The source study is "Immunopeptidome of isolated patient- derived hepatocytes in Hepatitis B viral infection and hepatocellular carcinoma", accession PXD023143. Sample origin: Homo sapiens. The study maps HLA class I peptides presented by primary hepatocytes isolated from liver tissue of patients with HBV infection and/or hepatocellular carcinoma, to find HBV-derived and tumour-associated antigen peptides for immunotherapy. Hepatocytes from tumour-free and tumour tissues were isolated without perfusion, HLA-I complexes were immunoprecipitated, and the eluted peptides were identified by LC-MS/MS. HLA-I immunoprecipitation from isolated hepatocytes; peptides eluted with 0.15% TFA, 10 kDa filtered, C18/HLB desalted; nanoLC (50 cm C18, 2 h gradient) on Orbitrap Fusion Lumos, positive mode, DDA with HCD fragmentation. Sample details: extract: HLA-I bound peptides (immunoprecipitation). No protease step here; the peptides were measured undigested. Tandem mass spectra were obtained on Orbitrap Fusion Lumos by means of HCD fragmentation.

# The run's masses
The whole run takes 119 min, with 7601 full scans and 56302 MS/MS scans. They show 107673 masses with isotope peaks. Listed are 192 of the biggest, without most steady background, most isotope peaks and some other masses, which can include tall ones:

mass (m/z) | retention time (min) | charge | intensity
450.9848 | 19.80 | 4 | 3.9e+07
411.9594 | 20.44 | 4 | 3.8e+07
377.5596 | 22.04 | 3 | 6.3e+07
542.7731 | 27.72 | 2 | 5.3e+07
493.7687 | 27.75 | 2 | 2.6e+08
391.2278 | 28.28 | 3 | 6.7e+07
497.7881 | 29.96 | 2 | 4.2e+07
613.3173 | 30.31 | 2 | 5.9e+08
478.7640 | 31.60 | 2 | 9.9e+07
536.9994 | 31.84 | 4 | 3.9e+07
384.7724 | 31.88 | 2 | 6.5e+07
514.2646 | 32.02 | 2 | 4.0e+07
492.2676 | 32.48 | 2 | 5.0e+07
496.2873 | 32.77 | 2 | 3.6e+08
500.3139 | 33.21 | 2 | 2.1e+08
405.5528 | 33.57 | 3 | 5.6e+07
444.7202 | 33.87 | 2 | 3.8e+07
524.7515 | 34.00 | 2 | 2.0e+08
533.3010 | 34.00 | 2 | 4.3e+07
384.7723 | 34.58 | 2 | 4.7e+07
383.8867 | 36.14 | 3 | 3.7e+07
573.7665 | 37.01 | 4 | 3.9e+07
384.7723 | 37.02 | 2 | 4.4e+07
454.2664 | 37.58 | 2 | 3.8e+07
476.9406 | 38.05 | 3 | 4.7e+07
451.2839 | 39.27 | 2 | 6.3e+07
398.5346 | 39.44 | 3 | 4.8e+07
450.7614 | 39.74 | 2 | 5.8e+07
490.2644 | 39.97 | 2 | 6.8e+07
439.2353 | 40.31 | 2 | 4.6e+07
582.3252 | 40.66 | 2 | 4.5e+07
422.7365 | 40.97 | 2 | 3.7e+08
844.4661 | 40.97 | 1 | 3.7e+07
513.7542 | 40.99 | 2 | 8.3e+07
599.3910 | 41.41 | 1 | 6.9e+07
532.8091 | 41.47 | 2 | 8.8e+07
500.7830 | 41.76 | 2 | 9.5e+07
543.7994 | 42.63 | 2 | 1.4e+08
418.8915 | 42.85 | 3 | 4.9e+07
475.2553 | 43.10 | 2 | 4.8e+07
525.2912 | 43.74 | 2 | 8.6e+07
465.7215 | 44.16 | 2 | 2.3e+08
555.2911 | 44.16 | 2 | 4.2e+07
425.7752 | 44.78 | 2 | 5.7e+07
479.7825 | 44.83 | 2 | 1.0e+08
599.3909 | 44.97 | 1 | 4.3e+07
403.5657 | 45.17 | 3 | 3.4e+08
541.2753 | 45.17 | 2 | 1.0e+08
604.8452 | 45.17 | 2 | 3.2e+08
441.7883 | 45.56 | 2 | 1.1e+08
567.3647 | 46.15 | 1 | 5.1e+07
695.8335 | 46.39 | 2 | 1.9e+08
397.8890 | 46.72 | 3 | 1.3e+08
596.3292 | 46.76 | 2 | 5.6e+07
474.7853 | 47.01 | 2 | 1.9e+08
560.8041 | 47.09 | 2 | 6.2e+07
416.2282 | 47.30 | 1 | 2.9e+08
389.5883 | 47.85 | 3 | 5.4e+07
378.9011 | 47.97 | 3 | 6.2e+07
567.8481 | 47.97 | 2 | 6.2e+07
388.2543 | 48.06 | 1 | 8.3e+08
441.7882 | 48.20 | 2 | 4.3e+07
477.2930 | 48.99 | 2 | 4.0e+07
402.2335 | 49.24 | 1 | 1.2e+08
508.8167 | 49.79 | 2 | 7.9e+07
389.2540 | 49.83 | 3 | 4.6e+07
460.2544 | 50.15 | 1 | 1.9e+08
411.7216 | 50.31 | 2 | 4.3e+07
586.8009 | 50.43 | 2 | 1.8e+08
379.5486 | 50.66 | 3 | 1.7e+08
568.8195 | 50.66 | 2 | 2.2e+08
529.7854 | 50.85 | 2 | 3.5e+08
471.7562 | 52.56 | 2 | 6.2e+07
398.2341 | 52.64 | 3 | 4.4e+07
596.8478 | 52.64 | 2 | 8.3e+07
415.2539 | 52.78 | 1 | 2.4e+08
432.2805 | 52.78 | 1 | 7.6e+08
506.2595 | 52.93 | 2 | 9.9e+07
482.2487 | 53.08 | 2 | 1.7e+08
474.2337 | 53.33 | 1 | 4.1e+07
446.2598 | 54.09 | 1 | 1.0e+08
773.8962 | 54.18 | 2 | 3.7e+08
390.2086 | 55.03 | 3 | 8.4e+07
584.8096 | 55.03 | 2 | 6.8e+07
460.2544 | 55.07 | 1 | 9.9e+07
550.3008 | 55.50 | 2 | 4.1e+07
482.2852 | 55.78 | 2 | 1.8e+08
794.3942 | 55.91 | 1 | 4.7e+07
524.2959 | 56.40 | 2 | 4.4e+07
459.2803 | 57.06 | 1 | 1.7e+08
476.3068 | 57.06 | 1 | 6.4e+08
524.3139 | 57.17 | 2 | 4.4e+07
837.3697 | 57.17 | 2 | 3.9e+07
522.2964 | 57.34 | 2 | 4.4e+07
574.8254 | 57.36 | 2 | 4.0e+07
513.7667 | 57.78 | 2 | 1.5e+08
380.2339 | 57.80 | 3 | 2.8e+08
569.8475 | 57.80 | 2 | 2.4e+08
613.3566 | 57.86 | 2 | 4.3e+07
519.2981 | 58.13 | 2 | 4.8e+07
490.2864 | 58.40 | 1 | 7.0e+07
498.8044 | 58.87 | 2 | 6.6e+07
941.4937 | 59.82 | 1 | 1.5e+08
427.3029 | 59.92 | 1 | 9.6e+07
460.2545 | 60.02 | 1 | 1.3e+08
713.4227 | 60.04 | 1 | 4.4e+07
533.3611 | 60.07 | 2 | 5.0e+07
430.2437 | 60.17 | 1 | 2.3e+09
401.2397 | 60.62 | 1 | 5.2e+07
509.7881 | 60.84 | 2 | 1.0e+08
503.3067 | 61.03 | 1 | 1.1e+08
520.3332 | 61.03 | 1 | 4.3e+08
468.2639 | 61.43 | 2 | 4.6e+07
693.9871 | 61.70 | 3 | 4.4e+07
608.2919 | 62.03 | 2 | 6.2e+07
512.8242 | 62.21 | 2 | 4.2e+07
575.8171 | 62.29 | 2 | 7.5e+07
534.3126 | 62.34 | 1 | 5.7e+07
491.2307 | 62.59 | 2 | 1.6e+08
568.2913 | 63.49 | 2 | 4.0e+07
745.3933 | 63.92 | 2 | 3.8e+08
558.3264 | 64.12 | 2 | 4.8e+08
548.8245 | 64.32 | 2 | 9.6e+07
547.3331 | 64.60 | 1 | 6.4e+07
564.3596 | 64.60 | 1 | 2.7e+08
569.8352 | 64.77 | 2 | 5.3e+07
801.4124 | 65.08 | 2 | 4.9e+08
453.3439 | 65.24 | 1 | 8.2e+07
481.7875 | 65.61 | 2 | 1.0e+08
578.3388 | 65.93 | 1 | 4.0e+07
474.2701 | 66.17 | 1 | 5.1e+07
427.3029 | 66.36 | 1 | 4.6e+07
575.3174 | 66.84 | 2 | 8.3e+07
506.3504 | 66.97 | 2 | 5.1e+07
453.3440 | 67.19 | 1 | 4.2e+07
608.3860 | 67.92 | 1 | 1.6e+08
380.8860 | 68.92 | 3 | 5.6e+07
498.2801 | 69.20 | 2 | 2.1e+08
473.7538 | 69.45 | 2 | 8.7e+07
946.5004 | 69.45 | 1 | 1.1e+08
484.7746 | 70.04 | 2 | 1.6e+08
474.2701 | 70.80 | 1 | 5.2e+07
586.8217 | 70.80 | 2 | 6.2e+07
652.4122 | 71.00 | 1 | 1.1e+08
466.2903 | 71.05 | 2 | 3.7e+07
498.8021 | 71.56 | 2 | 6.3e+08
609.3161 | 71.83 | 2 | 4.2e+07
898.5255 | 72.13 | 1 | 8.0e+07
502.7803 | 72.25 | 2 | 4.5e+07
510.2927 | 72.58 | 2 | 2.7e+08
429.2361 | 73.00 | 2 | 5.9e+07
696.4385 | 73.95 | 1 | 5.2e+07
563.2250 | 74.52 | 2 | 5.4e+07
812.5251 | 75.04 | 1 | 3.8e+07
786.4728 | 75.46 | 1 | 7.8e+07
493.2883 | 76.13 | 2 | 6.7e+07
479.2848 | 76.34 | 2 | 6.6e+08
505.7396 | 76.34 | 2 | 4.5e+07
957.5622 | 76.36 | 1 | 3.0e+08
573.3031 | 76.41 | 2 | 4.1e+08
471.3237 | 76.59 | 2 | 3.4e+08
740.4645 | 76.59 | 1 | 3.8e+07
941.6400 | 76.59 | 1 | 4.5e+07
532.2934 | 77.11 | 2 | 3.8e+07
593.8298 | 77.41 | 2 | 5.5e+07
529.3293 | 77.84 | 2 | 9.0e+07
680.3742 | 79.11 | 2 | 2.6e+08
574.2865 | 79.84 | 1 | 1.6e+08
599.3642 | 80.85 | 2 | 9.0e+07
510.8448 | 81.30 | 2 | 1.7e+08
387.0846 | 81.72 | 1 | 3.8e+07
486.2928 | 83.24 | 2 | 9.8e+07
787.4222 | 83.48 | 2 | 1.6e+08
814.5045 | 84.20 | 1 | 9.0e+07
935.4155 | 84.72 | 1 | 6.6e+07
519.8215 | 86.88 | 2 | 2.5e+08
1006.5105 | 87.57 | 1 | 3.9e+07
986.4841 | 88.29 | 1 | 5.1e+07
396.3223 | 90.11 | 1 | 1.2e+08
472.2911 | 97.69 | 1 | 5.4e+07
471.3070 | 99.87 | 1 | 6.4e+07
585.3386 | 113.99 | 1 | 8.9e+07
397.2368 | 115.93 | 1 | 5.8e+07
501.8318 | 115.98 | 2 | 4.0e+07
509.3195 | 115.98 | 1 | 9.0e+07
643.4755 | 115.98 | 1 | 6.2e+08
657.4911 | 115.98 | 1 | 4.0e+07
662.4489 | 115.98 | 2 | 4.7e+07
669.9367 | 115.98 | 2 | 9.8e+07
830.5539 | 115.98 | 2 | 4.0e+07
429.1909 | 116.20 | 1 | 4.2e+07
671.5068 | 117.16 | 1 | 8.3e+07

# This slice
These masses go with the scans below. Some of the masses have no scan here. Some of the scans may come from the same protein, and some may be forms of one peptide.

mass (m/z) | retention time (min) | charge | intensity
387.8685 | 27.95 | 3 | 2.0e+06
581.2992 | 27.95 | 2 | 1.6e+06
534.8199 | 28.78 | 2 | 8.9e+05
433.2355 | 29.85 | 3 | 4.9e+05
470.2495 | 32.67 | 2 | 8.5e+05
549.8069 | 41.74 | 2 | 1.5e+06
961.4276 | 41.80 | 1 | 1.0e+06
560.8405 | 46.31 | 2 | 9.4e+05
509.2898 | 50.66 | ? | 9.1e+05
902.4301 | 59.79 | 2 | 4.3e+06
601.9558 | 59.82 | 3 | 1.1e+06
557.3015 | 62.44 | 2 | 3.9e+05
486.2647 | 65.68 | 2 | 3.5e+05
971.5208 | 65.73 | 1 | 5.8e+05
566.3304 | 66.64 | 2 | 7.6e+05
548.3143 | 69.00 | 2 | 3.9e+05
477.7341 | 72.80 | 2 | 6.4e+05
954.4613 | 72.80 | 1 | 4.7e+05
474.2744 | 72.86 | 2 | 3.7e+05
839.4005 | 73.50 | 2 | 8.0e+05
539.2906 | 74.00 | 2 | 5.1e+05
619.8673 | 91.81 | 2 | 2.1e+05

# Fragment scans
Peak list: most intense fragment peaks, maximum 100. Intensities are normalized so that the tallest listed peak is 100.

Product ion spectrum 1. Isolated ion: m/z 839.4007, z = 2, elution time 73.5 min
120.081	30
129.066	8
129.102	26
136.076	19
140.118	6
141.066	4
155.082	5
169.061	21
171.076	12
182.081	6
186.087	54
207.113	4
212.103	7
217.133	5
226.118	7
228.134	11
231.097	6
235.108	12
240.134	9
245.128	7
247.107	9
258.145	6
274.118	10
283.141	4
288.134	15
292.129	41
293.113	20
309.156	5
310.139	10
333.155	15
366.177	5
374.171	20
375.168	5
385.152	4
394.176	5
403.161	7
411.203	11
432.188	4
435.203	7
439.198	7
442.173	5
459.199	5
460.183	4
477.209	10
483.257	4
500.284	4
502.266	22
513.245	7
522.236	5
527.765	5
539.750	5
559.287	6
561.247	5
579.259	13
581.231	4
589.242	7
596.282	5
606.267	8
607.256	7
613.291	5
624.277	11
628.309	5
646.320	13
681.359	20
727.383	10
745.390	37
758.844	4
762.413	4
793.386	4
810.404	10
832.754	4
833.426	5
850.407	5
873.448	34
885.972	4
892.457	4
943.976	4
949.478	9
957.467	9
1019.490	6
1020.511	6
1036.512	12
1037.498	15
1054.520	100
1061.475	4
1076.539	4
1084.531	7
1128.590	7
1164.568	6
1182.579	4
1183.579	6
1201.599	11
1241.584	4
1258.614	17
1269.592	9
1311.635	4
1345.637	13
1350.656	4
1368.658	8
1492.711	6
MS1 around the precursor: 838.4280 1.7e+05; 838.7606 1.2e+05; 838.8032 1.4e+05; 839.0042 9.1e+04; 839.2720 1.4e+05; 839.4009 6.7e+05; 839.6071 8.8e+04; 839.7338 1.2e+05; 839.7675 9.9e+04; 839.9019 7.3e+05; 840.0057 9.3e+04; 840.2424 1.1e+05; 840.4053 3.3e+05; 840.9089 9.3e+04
Putative peptide: GQFSGFPFEKGSVQY - secure
Peak annotations: F immonium = 120.081, Y immonium = 136.076, b2-NH3 = 169.061, y1 = 182.081, b2 = 186.087, FS-CO internal = 207.113, FP-CO internal = 217.133, VQ internal = 228.134, FS internal = 235.108, EK-H2O internal = 240.134, FP internal = 245.128, EK internal = 258.145, y2-H2O = 292.129, y2-NH3 = 293.113, y2 = 310.139, b3 = 333.155, PFE internal = 374.171, b4-NH3 = 403.161, FSGF internal = 439.198, b5-H2O = 459.199, b5-NH3 = 460.183, b5 = 477.209, PFEK internal = 502.266, y9²⁺ = 527.765, PFEKG internal = 559.287, a6 = 596.282, b6-H2O = 606.267, b6-NH3 = 607.256, b6 = 624.277, PFEKGS internal = 646.320, y6 = 681.359, y7 = 810.404, y8 = 957.467, y9-H2O = 1036.512, y9-NH3 = 1037.498, y9 = 1054.520, y10-H2O = 1183.579, y10 = 1201.599, y11-NH3 = 1241.584, y11 = 1258.614, b12 = 1269.592, y12 = 1345.637, b13-H2O = 1350.656, b13 = 1368.658, y13 = 1492.711

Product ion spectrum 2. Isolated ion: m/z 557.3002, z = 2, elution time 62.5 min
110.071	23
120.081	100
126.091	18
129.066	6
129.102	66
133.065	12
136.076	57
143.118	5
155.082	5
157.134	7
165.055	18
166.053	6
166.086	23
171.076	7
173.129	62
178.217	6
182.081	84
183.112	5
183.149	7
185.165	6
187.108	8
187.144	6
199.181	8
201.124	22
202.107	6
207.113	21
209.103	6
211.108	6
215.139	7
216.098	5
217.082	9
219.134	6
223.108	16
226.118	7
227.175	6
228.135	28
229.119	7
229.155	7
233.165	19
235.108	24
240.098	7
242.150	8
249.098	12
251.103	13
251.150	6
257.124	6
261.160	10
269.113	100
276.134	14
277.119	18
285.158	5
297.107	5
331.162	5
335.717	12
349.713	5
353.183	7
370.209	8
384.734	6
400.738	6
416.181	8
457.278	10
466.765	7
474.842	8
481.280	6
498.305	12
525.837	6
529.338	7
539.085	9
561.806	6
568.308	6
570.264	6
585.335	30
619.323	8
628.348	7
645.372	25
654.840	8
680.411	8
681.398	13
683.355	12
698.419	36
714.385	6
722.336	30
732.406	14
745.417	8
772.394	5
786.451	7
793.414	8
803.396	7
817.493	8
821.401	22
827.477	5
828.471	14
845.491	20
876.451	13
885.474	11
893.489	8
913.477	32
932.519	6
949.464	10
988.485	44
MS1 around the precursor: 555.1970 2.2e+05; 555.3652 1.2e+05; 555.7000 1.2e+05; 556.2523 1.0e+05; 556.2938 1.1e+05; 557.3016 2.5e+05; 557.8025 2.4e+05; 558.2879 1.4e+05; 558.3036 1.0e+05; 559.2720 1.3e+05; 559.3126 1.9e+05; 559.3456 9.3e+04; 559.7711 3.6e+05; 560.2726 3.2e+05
Putative peptide: SLKQQLFSY - secure
Peak annotations: F immonium = 120.081, Y immonium = 136.076, a2 = 173.129, y1 = 182.081, b2-H2O = 183.112, b2 = 201.124, FS-CO internal = 207.113, LF-CO internal = 233.165, FS internal = 235.108, QL internal = 242.150, y2-H2O = 251.103, QQ internal = 257.124, LF internal = 261.160, y2 = 269.113, b6²⁺ = 349.713, QQL internal = 370.209, y3 = 416.181, b4 = 457.278, b8²⁺ = 466.765, LKQQ internal = 498.305, b5-NH3 = 568.308, b5 = 585.335, b6-H2O = 680.411, b6-NH3 = 681.398, b6 = 698.419, a7 = 817.493, b7-H2O = 827.477, b7 = 845.491, y7 = 913.477, b8 = 932.519

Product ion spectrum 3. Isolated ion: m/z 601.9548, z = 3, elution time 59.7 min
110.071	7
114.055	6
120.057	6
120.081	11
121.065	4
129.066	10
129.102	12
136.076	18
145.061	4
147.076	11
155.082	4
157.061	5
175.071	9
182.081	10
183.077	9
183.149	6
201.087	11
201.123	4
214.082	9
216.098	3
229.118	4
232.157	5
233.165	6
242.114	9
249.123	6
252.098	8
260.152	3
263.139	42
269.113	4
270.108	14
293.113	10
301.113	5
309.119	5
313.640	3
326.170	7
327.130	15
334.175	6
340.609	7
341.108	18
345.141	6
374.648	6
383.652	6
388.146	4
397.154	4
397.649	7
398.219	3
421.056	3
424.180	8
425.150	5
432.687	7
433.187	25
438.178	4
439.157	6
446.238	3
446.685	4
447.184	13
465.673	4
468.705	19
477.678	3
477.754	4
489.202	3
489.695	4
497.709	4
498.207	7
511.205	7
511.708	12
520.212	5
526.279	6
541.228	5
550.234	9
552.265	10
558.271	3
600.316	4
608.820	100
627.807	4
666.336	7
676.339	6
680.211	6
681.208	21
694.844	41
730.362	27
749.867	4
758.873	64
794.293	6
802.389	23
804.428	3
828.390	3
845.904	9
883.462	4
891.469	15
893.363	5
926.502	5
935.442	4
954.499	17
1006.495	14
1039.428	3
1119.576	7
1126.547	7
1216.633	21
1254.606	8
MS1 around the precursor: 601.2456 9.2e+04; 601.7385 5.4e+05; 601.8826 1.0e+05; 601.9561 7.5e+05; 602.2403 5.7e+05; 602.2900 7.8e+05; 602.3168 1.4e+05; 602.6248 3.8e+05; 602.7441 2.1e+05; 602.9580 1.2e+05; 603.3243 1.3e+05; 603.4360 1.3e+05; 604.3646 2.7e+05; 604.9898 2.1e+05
Putative peptide: [Acetyl]-ASSGAGDPLDSKRGEAPF - secure
Peak annotations: b1 = 114.055, F immonium = 120.081, GA internal = 129.066, SG internal = 145.061, SS-CO internal = 147.076, SS-H2O internal = 157.061, SS internal = 175.071, b2-H2O = 183.077, b2 = 201.087, LD-CO internal = 201.123, SGA internal = 216.098, LD internal = 229.118, y2 = 263.139, b3-H2O = 270.108, GAGD internal = 301.113, DPL internal = 326.170, b4-H2O = 327.130, y3 = 334.175, b4 = 345.141, y8²⁺ = 446.238, y11²⁺ = 608.820, y12²⁺ = 666.336, y6 = 676.339, y13²⁺ = 694.844, y14²⁺ = 730.362, y15-H2O²⁺ = 749.867, y15²⁺ = 758.873, y16²⁺ = 802.389, y17²⁺ = 845.904, y8 = 891.469, y9 = 1006.495, y10 = 1119.576, y11 = 1216.633

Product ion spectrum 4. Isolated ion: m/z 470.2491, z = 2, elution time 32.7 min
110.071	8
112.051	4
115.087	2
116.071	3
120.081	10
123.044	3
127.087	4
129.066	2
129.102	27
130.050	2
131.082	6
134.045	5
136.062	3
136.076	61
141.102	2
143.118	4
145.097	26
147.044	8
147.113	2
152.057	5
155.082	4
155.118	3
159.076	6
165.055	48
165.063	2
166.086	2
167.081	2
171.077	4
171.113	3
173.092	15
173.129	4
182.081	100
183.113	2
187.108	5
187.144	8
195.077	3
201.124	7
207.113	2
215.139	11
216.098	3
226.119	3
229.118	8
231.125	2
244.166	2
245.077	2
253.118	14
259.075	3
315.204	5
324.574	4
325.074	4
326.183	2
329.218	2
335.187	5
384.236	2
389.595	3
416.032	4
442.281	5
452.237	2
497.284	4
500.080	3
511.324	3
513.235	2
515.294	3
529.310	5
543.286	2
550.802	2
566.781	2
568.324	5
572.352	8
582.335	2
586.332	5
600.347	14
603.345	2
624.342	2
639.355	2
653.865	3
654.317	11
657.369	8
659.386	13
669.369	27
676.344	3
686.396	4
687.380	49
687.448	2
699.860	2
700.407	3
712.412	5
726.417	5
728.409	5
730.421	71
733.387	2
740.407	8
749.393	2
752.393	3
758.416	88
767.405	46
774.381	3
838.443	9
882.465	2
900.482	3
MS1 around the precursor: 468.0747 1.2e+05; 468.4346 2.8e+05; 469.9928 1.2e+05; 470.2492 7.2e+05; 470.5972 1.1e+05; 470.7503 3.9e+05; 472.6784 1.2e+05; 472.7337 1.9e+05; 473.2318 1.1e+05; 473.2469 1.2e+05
Putative peptide: TAIRSASAY - secure
Peak annotations: SA-CO internal = 131.082, Y immonium = 136.076, a2 = 145.097, b2-H2O = 155.082, SA internal = 159.076, b2 = 173.092, y1 = 182.081, y2 = 253.118, b7-H2O²⁺ = 335.187, b4 = 442.281, b5 = 529.310, a6 = 572.352, b6-H2O = 582.335, b6 = 600.347, y6 = 654.317, a7 = 659.386, b7-H2O = 669.369, b7 = 687.380, a8 = 730.421, b8-H2O = 740.407, y7-H2O = 749.393, b8 = 758.416, y7 = 767.405, y8 = 838.443

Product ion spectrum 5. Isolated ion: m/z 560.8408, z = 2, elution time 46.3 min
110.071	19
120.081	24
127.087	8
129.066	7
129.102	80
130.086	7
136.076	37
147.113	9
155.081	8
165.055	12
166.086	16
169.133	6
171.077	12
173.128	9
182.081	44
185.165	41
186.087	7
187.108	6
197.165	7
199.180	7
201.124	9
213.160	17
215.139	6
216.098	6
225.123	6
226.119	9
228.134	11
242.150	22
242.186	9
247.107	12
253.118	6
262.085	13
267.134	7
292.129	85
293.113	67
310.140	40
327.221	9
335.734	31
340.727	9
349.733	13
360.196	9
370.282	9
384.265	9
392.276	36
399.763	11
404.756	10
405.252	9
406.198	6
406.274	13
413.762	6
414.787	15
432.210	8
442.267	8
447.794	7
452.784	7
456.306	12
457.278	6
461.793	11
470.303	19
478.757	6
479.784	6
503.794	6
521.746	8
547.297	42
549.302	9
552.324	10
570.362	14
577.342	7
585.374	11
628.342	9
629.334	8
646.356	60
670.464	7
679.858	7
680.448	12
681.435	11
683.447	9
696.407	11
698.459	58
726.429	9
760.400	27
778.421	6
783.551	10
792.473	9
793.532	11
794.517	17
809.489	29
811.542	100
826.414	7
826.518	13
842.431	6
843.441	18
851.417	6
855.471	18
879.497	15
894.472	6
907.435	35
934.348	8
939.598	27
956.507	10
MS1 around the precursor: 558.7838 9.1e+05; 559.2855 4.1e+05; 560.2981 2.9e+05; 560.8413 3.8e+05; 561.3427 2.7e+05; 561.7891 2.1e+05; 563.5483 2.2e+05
Putative peptide: KLKNTLIQY - secure
Peak annotations: Y immonium = 136.076, y1 = 182.081, b2 = 242.186, y2-H2O = 292.129, y2-NH3 = 293.113, y2 = 310.140, b6-H2O²⁺ = 340.727, b6²⁺ = 349.733, b3 = 370.282, y3-NH3 = 406.198, b7²⁺ = 406.274, NTLI internal = 442.267, LKNT internal = 457.278, b8-NH3²⁺ = 461.793, b8²⁺ = 470.303, precursor-NH3²⁺ = 552.324, b5 = 585.374, a6 = 670.464, b6-H2O = 680.448, b6-NH3 = 681.435, b6 = 698.459, a7 = 783.551, b7-H2O = 793.532, b7-NH3 = 794.517, b7 = 811.542, y7 = 879.497, b8 = 939.598

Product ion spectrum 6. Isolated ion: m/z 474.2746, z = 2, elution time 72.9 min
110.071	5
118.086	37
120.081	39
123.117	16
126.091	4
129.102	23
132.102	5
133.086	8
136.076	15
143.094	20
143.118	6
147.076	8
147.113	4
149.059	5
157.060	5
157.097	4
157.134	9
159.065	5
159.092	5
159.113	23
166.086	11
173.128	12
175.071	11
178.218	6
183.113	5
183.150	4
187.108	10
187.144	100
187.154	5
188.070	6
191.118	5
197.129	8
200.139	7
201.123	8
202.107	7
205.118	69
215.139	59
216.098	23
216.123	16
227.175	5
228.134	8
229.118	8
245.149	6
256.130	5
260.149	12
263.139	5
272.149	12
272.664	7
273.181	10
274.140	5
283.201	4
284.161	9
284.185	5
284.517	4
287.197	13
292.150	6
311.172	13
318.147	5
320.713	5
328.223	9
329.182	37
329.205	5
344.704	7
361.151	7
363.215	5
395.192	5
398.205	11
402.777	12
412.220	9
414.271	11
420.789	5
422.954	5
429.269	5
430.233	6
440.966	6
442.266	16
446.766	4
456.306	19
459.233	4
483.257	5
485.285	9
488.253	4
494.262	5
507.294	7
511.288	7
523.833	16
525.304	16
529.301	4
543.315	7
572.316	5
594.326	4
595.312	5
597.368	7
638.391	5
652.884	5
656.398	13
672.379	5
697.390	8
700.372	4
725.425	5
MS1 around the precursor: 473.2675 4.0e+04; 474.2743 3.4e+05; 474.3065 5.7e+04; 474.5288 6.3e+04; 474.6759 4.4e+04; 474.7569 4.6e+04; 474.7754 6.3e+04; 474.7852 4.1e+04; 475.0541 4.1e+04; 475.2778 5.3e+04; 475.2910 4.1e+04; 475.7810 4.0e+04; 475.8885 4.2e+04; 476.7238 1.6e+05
Putative peptide: TLITNLSSV - secure
Peak annotations: y1 = 118.086, y2-H2O = 187.108, a2 = 187.144, b2-H2O = 197.129, y2 = 205.118, b2 = 215.139, y3-H2O = 274.140, y3 = 292.150, ITN-H2O internal = 311.172, b3 = 328.223, ITN internal = 329.182, b4 = 429.269, LITN internal = 442.266, b5-H2O = 525.304, b5 = 543.315, b6-H2O = 638.391, b6 = 656.398, b7-H2O = 725.425

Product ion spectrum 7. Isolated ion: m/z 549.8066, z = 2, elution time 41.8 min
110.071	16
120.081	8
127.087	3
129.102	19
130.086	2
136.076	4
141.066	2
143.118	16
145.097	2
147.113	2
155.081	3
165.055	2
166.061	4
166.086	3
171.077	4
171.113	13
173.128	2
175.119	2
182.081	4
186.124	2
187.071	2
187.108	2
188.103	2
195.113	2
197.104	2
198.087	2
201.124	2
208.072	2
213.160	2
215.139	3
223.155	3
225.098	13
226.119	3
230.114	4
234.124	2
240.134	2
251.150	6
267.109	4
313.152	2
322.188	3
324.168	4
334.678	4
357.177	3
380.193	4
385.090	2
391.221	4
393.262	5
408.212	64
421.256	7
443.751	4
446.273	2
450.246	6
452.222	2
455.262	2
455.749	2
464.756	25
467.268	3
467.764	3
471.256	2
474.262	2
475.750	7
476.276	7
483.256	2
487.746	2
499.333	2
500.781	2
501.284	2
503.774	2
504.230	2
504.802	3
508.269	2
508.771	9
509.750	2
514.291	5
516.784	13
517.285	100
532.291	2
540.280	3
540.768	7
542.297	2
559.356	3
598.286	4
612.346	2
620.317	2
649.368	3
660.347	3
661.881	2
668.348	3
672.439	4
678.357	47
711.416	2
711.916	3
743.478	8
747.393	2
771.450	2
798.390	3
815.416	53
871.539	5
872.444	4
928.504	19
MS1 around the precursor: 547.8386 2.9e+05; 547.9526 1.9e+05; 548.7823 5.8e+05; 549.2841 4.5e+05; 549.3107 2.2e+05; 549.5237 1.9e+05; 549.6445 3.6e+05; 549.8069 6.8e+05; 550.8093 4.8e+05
Putative peptide: AVIHEVQRF - probable or AVLHEVQRF - outside chance
Mass alone cannot separate the I and L versions.
Peak annotations under the best match: H immonium = 110.071, F immonium = 120.081, a2 = 143.118, y1 = 166.086, b2 = 171.113, VI internal = 213.160, IH-CO internal = 223.155, IH internal = 251.150, HE internal = 267.109, y2 = 322.188, EVQ internal = 357.177, IHE internal = 380.193, a4 = 393.262, y6²⁺ = 408.212, b4 = 421.256, y3 = 450.246, y7-H2O²⁺ = 455.749, y7²⁺ = 464.756, b8²⁺ = 467.268, y8²⁺ = 514.291, b5-H2O = 532.291, b6 = 649.368, y5-H2O = 660.347, y5 = 678.357, y6-NH3 = 798.390, y6 = 815.416, y7 = 928.504

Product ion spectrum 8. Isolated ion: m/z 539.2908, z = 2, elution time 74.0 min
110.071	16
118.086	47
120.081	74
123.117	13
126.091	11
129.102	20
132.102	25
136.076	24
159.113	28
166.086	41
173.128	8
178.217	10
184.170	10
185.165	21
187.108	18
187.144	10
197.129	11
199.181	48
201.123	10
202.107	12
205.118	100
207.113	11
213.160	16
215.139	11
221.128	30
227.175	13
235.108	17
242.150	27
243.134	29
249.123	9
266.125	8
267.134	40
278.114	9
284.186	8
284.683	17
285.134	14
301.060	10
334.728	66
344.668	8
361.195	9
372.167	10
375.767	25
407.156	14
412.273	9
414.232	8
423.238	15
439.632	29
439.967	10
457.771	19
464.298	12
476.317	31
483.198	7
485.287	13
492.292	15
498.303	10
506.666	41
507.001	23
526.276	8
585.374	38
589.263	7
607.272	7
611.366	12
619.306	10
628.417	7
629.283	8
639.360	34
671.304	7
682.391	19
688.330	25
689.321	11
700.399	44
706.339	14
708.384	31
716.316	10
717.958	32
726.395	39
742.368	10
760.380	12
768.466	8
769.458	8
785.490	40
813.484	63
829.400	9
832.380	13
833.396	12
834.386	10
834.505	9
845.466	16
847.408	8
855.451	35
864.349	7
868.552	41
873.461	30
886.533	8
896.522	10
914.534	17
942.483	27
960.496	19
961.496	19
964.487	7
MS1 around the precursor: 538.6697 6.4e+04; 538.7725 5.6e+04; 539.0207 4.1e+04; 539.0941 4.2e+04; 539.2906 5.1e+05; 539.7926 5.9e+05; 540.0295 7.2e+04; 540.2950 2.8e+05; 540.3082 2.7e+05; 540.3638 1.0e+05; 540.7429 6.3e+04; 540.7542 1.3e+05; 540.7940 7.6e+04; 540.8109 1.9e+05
Putative peptide: LLQHFSFSV - secure
Peak annotations: H immonium = 110.071, y1 = 118.086, F immonium = 120.081, y2-H2O = 187.108, a2 = 199.181, y2 = 205.118, b2 = 227.175, HFS internal = 372.167, a4 = 464.298, b4 = 492.292, LQHF internal = 526.276, a5 = 611.366, b5 = 639.360, b6-H2O = 708.384, b6 = 726.395, y7-H2O = 833.396, y7-NH3 = 834.386, a7 = 845.466, b7-H2O = 855.451, b7 = 873.461, b8-H2O = 942.483, b8 = 960.496, b8 iso1 = 961.496, y8 = 964.487

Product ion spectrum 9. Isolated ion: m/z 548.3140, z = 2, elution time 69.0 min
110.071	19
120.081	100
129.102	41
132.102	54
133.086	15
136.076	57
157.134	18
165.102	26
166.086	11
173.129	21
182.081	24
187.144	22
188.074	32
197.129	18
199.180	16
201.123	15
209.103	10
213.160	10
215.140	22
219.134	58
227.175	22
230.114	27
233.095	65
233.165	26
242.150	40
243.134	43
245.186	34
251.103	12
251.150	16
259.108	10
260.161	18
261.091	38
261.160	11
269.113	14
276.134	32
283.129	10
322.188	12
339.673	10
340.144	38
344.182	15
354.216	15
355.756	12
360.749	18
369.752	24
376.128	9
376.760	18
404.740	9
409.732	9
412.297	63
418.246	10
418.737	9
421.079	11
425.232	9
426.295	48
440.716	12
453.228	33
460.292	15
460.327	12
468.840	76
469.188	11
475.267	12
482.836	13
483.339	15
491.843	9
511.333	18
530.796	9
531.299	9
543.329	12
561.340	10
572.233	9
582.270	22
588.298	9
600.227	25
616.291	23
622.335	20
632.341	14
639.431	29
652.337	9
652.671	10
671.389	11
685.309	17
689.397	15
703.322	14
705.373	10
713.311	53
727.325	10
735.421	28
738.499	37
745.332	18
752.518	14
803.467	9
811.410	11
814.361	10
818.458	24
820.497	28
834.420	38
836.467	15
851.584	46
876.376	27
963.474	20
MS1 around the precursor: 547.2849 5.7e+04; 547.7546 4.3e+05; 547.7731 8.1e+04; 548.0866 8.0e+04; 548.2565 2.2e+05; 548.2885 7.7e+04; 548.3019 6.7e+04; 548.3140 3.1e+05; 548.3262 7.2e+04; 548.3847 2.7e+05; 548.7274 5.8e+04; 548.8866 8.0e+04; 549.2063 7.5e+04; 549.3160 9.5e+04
Putative peptide: FQKAFLTQL - secure
Peak annotations: F immonium = 120.081, y1 = 132.102, y2-H2O = 242.150, y2-NH3 = 243.134, b2-NH3 = 259.108, y2 = 260.161, b2 = 276.134, y3-NH3 = 344.182, b7-H2O²⁺ = 409.732, b7²⁺ = 418.737, b4 = 475.267, b5 = 622.335, b6 = 735.421, y7-NH3 = 803.467, b7-H2O = 818.458, y7 = 820.497, b7 = 836.467
Probable co-eluting peptide: MEMAHLYSL/2 at m/z 547.75, with y2 = 219.134, b2 = 261.091, b5 = 600.227, y5 = 632.341, b6 = 713.311, y7 = 834.420, b7 = 876.376

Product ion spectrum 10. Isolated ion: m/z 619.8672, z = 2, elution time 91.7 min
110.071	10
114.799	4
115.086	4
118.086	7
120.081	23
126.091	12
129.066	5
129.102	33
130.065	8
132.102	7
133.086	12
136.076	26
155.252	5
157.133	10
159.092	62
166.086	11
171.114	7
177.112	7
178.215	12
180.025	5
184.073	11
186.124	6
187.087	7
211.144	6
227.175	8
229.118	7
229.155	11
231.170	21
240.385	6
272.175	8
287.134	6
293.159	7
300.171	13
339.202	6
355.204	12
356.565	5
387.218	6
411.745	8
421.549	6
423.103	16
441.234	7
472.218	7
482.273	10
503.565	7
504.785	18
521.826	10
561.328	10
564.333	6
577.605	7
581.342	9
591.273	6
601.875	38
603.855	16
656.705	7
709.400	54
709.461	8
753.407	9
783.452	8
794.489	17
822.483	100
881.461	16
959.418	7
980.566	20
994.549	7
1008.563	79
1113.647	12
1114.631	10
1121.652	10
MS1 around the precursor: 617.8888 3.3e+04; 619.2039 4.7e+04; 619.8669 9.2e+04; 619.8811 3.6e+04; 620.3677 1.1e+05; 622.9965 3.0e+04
Putative peptide: RLPDVQLWLV - secure
Peak annotations: y1 = 118.086, W immonium = 159.092, LP internal = 211.144, y2 = 231.170, LW-CO internal = 272.175, LW internal = 300.171, b6²⁺ = 355.204, b7²⁺ = 411.745, b4 = 482.273, b8²⁺ = 504.785, b9²⁺ = 561.328, b5 = 581.342, b6 = 709.400, a7 = 794.489, b7 = 822.483, a8 = 980.566, b8 = 1008.563, b9 = 1121.652

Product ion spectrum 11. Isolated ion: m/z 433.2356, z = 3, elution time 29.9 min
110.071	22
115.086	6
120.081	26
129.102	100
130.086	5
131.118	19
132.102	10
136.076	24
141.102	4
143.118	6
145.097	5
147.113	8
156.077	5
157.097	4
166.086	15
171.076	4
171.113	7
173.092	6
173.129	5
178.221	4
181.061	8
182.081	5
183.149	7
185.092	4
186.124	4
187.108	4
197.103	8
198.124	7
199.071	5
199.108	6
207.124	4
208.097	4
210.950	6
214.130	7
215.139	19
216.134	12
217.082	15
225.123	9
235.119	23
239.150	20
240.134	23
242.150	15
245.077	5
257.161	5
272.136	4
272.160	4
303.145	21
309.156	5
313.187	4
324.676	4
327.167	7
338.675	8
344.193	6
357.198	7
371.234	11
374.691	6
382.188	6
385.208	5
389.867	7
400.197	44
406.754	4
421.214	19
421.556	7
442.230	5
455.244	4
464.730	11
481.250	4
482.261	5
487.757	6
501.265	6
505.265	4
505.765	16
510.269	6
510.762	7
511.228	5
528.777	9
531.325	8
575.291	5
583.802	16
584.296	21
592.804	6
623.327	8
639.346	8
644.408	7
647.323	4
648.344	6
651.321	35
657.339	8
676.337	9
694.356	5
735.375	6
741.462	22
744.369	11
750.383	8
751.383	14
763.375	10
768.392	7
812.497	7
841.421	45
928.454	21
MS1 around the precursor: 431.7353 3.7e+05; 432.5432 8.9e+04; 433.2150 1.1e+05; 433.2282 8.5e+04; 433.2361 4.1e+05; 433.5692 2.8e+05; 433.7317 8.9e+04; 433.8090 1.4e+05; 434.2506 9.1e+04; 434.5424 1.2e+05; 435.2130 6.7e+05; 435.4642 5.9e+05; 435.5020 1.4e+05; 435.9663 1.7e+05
Putative peptide: LQKSPSKEPHF - secure
Peak annotations: H immonium = 110.071, F immonium = 120.081, y1 = 166.086, b2-NH3 = 225.123, b2 = 242.150, y2 = 303.145, KSP internal = 313.187, QKS internal = 344.193, y3-H2O = 382.188, y3 = 400.197, y7²⁺ = 421.214, PSKE internal = 442.230, y8²⁺ = 464.730, y4-H2O = 511.228, y9²⁺ = 528.777, y10-H2O²⁺ = 583.802, y10-NH3²⁺ = 584.296, y10²⁺ = 592.804, y5 = 657.339, PSKEPH internal = 676.337, y6 = 744.369, y7 = 841.421, y8 = 928.454
Probable co-eluting peptide: SKTAVAPIERVK/3 at m/z 433.60, with y1 = 147.113, b2 = 216.134, y4 = 531.325, y5 = 644.408, y6 = 741.462, y7 = 812.497

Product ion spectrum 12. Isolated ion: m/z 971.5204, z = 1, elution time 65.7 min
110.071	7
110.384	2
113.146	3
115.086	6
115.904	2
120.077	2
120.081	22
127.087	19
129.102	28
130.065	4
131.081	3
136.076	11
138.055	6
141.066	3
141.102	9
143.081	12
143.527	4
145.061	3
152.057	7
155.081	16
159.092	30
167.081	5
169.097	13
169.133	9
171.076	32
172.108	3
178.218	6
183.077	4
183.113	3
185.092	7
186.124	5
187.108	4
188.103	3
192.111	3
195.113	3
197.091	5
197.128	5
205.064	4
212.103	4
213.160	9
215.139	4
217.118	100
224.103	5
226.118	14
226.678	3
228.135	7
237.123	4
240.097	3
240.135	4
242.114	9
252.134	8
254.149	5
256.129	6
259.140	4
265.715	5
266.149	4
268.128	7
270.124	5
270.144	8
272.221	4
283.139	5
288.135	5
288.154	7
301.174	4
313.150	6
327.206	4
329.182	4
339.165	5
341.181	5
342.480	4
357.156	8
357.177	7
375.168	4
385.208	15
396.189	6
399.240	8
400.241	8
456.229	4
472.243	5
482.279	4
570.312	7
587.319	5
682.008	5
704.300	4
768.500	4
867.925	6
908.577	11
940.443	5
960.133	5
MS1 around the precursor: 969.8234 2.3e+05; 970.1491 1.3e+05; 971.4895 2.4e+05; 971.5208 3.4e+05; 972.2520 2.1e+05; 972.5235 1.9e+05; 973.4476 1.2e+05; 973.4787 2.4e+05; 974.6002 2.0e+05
Putative peptide: VLWTSPAPT - secure
Peak annotations: W immonium = 159.092, b2 = 213.160, y2 = 217.118, SPA internal = 256.129, PAP internal = 266.149, y3-H2O = 270.144, y3 = 288.154, WTS-H2O internal = 357.156, TSPA internal = 357.177, WTS internal = 375.168, y4 = 385.208, b3 = 399.240, y5 = 472.243, b4-H2O = 482.279, b5 = 587.319

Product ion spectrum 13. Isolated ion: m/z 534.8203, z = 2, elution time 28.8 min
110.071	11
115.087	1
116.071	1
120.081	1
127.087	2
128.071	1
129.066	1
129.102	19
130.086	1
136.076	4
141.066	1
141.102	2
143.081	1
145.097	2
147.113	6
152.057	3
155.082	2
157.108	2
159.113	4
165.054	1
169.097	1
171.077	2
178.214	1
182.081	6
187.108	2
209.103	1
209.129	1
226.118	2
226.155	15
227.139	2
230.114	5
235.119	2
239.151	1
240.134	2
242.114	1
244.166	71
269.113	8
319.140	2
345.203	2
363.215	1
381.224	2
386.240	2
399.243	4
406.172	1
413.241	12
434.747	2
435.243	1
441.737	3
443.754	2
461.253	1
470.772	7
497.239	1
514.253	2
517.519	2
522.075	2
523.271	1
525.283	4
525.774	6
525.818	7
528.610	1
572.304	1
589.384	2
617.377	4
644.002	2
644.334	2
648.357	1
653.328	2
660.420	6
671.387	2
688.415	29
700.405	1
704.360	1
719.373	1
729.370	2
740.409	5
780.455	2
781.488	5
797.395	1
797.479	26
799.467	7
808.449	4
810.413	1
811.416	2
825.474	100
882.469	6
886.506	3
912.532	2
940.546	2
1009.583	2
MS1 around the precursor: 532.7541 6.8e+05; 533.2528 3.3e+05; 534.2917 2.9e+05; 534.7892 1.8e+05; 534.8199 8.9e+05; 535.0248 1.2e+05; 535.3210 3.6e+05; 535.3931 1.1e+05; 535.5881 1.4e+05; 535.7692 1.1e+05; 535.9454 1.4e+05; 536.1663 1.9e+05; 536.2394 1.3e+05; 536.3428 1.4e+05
Putative peptide: RLAYIAHPK - secure
Peak annotations: H immonium = 110.071, y1-H2O = 129.102, y1-NH3 = 130.086, Y immonium = 136.076, y1 = 147.113, AH internal = 209.103, y2-H2O = 226.155, y2-NH3 = 227.139, HP internal = 235.119, y2 = 244.166, y3-H2O = 363.215, y3 = 381.224, b7²⁺ = 413.241, precursor-H2O²⁺ = 525.818, a5 = 589.384, b5 = 617.377, a6 = 660.420, b6-NH3 = 671.387, b6 = 688.415, a7 = 797.479, b7-NH3 = 808.449, b7 = 825.474, y8 = 912.532

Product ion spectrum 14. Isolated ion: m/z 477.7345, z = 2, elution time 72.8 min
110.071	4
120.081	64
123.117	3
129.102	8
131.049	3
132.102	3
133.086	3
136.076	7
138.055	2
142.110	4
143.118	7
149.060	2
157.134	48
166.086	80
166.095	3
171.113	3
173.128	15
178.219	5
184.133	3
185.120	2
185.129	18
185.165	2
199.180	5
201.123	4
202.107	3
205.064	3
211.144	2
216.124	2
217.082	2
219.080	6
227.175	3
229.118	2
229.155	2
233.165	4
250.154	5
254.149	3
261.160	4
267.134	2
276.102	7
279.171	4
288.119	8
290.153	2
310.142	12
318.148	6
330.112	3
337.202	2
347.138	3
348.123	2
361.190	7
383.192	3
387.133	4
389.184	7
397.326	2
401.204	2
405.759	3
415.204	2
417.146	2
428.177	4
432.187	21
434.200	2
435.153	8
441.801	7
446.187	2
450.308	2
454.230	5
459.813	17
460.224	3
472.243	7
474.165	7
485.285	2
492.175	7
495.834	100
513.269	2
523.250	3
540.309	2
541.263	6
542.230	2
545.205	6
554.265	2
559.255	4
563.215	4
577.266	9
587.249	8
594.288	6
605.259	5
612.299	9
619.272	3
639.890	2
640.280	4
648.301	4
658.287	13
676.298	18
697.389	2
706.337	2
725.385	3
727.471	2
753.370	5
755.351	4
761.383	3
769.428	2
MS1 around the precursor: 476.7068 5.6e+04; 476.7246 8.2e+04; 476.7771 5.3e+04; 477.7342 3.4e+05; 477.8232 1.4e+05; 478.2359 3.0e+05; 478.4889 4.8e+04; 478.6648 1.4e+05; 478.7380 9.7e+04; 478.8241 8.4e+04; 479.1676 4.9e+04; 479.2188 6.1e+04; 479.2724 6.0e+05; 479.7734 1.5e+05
Putative peptide: ALSEAM[Oxidation]GLF - secure
Peak annotations: F immonium = 120.081, a2 = 157.134, y1 = 166.086, b2 = 185.129, b3-H2O = 254.149, y2-H2O = 261.160, AM[Oxidation]G internal = 276.102, y2 = 279.171, SEA internal = 288.119, M[Oxidation]GL internal = 318.148, EAM[Oxidation]-H2O internal = 330.112, EAM[Oxidation] internal = 348.123, b4-H2O = 383.192, AM[Oxidation]GL internal = 389.184, b4 = 401.204, SEAM[Oxidation] internal = 435.153, b5-H2O = 454.230, b5 = 472.243, y5 = 554.265, b7-CH4SO = 612.299, b6 = 619.272, a7 = 648.301, b7-H2O = 658.287, b7 = 676.298, y7-CH4SO = 706.337, b8-CH4SO = 725.385

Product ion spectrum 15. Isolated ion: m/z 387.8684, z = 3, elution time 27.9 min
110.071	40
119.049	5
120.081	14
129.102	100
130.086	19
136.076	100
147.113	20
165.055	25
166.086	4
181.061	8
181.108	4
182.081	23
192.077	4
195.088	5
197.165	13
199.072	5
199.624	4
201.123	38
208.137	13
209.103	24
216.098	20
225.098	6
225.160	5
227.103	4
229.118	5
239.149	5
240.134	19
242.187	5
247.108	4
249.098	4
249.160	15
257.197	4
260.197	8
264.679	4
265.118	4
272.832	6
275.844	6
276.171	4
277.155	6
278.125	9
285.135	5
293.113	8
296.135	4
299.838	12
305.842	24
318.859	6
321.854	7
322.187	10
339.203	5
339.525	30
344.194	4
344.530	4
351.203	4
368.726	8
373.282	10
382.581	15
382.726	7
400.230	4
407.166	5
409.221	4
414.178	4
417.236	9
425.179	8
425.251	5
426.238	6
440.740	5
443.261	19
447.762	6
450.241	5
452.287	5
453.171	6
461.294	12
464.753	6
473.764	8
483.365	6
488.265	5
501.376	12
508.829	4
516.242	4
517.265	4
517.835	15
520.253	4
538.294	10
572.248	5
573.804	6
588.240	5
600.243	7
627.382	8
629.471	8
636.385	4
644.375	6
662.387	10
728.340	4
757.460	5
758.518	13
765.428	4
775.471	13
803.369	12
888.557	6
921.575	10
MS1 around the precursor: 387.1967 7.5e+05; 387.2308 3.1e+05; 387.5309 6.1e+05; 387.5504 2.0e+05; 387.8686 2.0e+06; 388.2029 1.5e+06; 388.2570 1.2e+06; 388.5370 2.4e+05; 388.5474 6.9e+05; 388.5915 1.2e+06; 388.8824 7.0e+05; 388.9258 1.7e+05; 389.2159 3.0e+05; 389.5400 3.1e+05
Putative peptide: SQKVIAHSEY - secure
Peak annotations: H immonium = 110.071, Y immonium = 136.076, y1 = 182.081, b2-NH3 = 199.072, b2 = 216.098, AHS-H2O internal = 278.125, y2-H2O = 293.113, AHS internal = 296.135, IAH internal = 322.187, b3 = 344.194, b7²⁺ = 382.726, IAHS internal = 409.221, b8-H2O²⁺ = 417.236, AHSE internal = 425.179, b4-H2O = 425.251, b8²⁺ = 426.238, b4 = 443.261, y8-H2O²⁺ = 464.753, y5-H2O = 588.240, b6 = 627.382
Probable co-eluting peptide: KLYEKKLLK/3 at m/z 388.26, with y1 = 147.113, b2 = 242.187, y2 = 260.197, y3 = 373.282, y4 = 501.376, y5 = 629.471, b5 = 662.387, y6 = 758.518, y7 = 921.575

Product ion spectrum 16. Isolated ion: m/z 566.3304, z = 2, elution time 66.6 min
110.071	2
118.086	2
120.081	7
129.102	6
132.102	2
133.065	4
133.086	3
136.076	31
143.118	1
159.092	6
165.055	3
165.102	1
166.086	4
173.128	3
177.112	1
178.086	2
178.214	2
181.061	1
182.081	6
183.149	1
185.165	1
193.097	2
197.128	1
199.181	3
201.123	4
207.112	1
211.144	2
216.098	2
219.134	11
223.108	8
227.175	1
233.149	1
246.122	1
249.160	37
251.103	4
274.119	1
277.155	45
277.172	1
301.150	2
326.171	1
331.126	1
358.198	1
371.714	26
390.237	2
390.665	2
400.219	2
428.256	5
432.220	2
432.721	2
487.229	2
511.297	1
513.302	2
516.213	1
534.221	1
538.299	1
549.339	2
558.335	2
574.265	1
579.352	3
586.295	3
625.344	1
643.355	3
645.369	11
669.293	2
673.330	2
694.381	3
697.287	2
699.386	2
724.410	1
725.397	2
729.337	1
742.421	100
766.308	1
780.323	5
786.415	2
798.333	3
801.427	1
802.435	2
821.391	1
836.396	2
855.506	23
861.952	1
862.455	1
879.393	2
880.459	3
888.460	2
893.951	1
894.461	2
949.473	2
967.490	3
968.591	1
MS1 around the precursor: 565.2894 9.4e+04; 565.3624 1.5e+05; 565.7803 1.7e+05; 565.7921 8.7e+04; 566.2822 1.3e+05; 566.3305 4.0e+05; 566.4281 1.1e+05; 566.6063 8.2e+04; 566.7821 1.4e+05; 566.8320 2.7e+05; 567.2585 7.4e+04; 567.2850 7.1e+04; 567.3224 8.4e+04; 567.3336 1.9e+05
Putative peptide: YLLPSGRINV - secure
Peak annotations: y1 = 118.086, Y immonium = 136.076, LP-CO internal = 183.149, LL-CO internal = 199.181, LP internal = 211.144, LL internal = 227.175, a2 = 249.160, b2 = 277.155, y7²⁺ = 371.714, b3 = 390.237, y8²⁺ = 428.256, PSGRI internal = 511.297, y5 = 558.335, PSGRIN internal = 625.344, y6 = 645.369, y7-H2O = 724.410, y7-NH3 = 725.397, y7 = 742.421, y8 = 855.506, y9 = 968.591

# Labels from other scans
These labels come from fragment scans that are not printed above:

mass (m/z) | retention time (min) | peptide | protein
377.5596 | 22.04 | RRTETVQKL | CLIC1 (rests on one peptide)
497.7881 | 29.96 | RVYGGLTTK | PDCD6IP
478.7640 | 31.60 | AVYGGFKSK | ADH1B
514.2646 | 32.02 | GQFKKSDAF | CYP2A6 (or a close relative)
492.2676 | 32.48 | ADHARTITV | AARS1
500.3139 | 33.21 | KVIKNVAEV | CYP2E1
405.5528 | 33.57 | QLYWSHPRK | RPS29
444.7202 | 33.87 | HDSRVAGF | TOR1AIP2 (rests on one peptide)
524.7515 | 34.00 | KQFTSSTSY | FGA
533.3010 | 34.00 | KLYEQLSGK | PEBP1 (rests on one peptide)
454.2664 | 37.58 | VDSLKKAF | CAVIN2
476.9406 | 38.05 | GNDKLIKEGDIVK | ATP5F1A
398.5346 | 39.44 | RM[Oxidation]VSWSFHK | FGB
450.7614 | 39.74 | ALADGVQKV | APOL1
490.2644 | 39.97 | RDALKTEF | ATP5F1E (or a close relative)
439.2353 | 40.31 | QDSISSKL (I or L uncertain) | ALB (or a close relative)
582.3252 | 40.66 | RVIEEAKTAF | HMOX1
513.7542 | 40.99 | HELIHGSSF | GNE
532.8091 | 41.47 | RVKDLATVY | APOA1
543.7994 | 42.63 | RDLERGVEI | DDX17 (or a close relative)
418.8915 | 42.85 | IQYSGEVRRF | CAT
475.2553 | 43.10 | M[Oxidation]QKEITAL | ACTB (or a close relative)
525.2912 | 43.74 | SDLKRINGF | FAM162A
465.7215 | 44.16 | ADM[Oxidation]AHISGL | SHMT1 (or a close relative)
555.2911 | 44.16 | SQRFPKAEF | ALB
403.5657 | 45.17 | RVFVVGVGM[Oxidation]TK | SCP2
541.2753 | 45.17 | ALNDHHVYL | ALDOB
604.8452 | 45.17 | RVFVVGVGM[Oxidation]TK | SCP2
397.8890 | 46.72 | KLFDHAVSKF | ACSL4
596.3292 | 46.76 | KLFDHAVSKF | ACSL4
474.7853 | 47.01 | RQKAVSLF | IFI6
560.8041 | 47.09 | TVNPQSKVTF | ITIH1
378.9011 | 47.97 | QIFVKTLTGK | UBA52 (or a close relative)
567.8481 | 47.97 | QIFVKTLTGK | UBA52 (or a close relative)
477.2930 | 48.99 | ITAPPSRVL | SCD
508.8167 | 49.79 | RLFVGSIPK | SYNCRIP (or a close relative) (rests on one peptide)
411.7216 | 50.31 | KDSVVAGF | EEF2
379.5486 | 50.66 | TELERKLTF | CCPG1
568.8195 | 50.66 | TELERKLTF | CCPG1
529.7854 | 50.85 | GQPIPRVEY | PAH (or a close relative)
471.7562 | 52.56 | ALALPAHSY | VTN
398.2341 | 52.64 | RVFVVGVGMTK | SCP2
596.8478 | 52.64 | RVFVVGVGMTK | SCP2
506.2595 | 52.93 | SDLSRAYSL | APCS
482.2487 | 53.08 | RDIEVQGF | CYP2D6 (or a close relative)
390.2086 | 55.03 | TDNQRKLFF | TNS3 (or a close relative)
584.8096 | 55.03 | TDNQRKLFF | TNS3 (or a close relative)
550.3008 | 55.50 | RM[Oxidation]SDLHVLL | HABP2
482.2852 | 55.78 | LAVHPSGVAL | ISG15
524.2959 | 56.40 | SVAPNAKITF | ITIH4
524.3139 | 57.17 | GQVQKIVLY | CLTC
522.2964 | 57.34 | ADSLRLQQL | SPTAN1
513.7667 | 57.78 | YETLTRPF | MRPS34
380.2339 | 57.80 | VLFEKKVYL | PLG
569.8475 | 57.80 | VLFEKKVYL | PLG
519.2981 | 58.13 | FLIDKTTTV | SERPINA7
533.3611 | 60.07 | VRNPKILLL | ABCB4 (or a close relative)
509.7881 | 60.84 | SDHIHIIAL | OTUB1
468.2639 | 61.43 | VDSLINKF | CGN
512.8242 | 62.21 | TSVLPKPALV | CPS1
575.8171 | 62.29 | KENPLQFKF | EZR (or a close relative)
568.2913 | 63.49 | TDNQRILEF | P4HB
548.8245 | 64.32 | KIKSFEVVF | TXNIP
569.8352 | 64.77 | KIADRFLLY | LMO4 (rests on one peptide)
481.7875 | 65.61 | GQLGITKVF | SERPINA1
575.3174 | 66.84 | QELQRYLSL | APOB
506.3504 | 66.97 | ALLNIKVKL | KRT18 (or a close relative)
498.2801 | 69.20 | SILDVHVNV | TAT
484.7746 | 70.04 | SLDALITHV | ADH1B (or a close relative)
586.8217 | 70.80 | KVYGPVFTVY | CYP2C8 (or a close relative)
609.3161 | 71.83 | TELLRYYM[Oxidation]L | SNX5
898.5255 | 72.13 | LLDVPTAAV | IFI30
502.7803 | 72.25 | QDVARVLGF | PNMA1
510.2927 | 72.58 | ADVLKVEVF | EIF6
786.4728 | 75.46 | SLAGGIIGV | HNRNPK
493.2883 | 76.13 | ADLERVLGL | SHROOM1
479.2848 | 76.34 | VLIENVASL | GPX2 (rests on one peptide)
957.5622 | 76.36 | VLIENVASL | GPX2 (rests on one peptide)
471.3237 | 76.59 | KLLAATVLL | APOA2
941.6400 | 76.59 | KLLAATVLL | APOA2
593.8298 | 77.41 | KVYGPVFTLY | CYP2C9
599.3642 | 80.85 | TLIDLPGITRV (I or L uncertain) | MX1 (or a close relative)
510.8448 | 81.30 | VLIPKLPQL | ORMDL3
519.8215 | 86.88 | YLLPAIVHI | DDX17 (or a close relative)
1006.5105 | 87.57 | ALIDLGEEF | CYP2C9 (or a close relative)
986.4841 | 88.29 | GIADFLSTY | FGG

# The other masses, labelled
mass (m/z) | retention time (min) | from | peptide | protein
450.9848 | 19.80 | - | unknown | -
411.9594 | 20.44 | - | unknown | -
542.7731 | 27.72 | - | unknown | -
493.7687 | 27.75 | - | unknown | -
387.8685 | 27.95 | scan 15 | SQKVIAHSEY | MTHFS
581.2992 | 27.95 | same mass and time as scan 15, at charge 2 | SQKVIAHSEY | MTHFS
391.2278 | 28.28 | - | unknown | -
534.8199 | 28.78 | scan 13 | RLAYIAHPK | RPL29
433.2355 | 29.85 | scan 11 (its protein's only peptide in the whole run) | LQKSPSKEPHF | SLC38A3 (rests on one peptide)
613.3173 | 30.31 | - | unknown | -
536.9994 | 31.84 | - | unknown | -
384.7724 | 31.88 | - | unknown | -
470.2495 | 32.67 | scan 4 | TAIRSASAY | KIAA1217
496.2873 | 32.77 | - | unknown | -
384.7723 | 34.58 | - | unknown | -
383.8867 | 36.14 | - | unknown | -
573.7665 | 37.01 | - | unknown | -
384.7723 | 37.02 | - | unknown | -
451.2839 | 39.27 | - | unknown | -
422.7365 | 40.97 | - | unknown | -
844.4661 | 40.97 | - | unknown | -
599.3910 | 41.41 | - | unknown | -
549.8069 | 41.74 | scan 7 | AVIHEVQRF | CYP2D6 (or a close relative)
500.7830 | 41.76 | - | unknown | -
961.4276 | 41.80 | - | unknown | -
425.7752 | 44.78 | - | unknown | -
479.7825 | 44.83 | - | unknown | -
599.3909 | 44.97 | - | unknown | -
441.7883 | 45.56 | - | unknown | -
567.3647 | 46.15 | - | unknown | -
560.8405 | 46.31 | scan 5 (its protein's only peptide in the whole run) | KLKNTLIQY | STARD4 (rests on one peptide)
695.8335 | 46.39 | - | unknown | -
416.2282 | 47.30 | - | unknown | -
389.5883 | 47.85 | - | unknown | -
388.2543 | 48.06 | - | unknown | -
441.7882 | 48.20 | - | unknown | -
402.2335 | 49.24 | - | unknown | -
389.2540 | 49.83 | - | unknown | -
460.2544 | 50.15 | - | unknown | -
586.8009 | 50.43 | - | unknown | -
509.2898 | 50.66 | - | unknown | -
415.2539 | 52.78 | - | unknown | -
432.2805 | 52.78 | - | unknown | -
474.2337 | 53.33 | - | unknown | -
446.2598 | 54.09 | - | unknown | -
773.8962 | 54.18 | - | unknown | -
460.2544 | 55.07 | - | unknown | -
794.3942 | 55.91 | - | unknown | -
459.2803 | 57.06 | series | probably a PEG-type polymer or detergent, one of a series 44.026 Da apart in neutral mass | -
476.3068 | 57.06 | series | probably a PEG-type polymer or detergent, one of a series 44.026 Da apart in neutral mass | -
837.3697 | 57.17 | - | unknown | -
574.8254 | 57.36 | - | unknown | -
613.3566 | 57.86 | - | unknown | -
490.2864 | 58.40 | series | probably a PEG-type polymer or detergent, one of a series 44.026 Da apart in neutral mass | -
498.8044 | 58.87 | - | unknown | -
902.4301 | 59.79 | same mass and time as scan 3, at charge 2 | [Acetyl]-ASSGAGDPLDSKRGEAPF | COA3
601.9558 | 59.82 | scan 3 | [Acetyl]-ASSGAGDPLDSKRGEAPF | COA3
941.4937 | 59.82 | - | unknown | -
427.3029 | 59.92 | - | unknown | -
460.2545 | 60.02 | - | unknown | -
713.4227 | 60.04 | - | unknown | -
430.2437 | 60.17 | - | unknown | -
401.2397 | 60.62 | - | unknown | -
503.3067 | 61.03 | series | probably a PEG-type polymer or detergent, one of a series 44.026 Da apart in neutral mass | -
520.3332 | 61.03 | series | probably a PEG-type polymer or detergent, one of a series 44.026 Da apart in neutral mass | -
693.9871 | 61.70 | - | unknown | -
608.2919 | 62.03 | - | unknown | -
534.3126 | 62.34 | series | probably a PEG-type polymer or detergent, one of a series 44.026 Da apart in neutral mass | -
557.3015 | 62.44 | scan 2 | SLKQQLFSY | ATP5MC1 (or a close relative)
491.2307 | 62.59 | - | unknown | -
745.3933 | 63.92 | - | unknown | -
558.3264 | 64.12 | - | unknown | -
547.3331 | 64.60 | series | probably a PEG-type polymer or detergent, one of a series 44.026 Da apart in neutral mass | -
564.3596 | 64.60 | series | probably a PEG-type polymer or detergent, one of a series 44.026 Da apart in neutral mass | -
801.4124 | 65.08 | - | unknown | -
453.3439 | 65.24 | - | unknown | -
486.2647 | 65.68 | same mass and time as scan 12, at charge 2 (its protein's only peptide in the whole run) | VLWTSPAPT | CCL19 (rests on one peptide)
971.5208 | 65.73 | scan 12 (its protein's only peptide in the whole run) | VLWTSPAPT | CCL19 (rests on one peptide)
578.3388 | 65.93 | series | probably a PEG-type polymer or detergent, one of a series 44.026 Da apart in neutral mass | -
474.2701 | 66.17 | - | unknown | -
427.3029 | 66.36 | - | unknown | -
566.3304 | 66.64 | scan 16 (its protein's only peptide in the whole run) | YLLPSGRINV | GOT1 (rests on one peptide)
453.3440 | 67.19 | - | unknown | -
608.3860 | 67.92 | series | probably a PEG-type polymer or detergent, one of a series 44.026 Da apart in neutral mass | -
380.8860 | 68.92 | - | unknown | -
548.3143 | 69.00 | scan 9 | FQKAFLTQL | CYP2D6 (or a close relative)
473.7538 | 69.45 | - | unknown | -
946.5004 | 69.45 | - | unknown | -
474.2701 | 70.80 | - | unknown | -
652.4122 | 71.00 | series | probably a PEG-type polymer or detergent, one of a series 44.026 Da apart in neutral mass | -
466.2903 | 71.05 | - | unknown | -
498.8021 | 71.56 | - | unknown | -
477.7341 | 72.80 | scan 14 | ALSEAM[Oxidation]GLF | ATP5MC1 (or a close relative)
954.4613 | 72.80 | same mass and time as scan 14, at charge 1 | ALSEAM[Oxidation]GLF | ATP5MC1 (or a close relative)
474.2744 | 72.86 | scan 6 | TLITNLSSV | CYP2D6 (or a close relative)
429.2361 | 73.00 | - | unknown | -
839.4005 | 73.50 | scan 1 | GQFSGFPFEKGSVQY | DEK
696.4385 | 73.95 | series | probably a PEG-type polymer or detergent, one of a series 44.026 Da apart in neutral mass | -
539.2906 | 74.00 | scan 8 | LLQHFSFSV | CYP2D6 (or a close relative)
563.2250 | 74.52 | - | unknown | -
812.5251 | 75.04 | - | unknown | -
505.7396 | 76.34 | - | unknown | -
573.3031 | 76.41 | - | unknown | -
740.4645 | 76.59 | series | probably a PEG-type polymer or detergent, one of a series 44.026 Da apart in neutral mass | -
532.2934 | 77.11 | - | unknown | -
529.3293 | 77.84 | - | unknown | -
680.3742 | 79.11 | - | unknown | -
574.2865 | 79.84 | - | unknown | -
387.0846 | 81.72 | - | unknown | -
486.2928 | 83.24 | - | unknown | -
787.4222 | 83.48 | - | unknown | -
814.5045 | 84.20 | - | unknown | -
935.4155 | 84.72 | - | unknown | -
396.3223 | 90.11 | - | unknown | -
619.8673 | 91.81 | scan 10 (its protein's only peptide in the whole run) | RLPDVQLWLV | INHBE (rests on one peptide)
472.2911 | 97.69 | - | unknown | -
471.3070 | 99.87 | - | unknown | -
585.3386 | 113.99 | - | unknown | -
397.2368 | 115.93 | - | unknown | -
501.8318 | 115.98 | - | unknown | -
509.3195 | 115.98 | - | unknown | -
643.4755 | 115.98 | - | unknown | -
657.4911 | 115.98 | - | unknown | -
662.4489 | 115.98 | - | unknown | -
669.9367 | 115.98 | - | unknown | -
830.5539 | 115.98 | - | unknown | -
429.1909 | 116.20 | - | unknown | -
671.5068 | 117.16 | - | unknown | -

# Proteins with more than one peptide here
- Scans 2 and 14: 2 peptides of ATP synthase F(0) complex subunit C1, mitochondrial (ATP5MC1, P05496). These scans cover residues 102-110 and 116-124 of its 136 residues. Each could also come from a close relative.
- Scans 6, 7, 8 and 9: 4 peptides of Cytochrome P450 2D6 (CYP2D6, P10635). These scans cover residues 243-251, 358-366, 394-402 and 460-468 of its 497 residues. Each could also come from a close relative.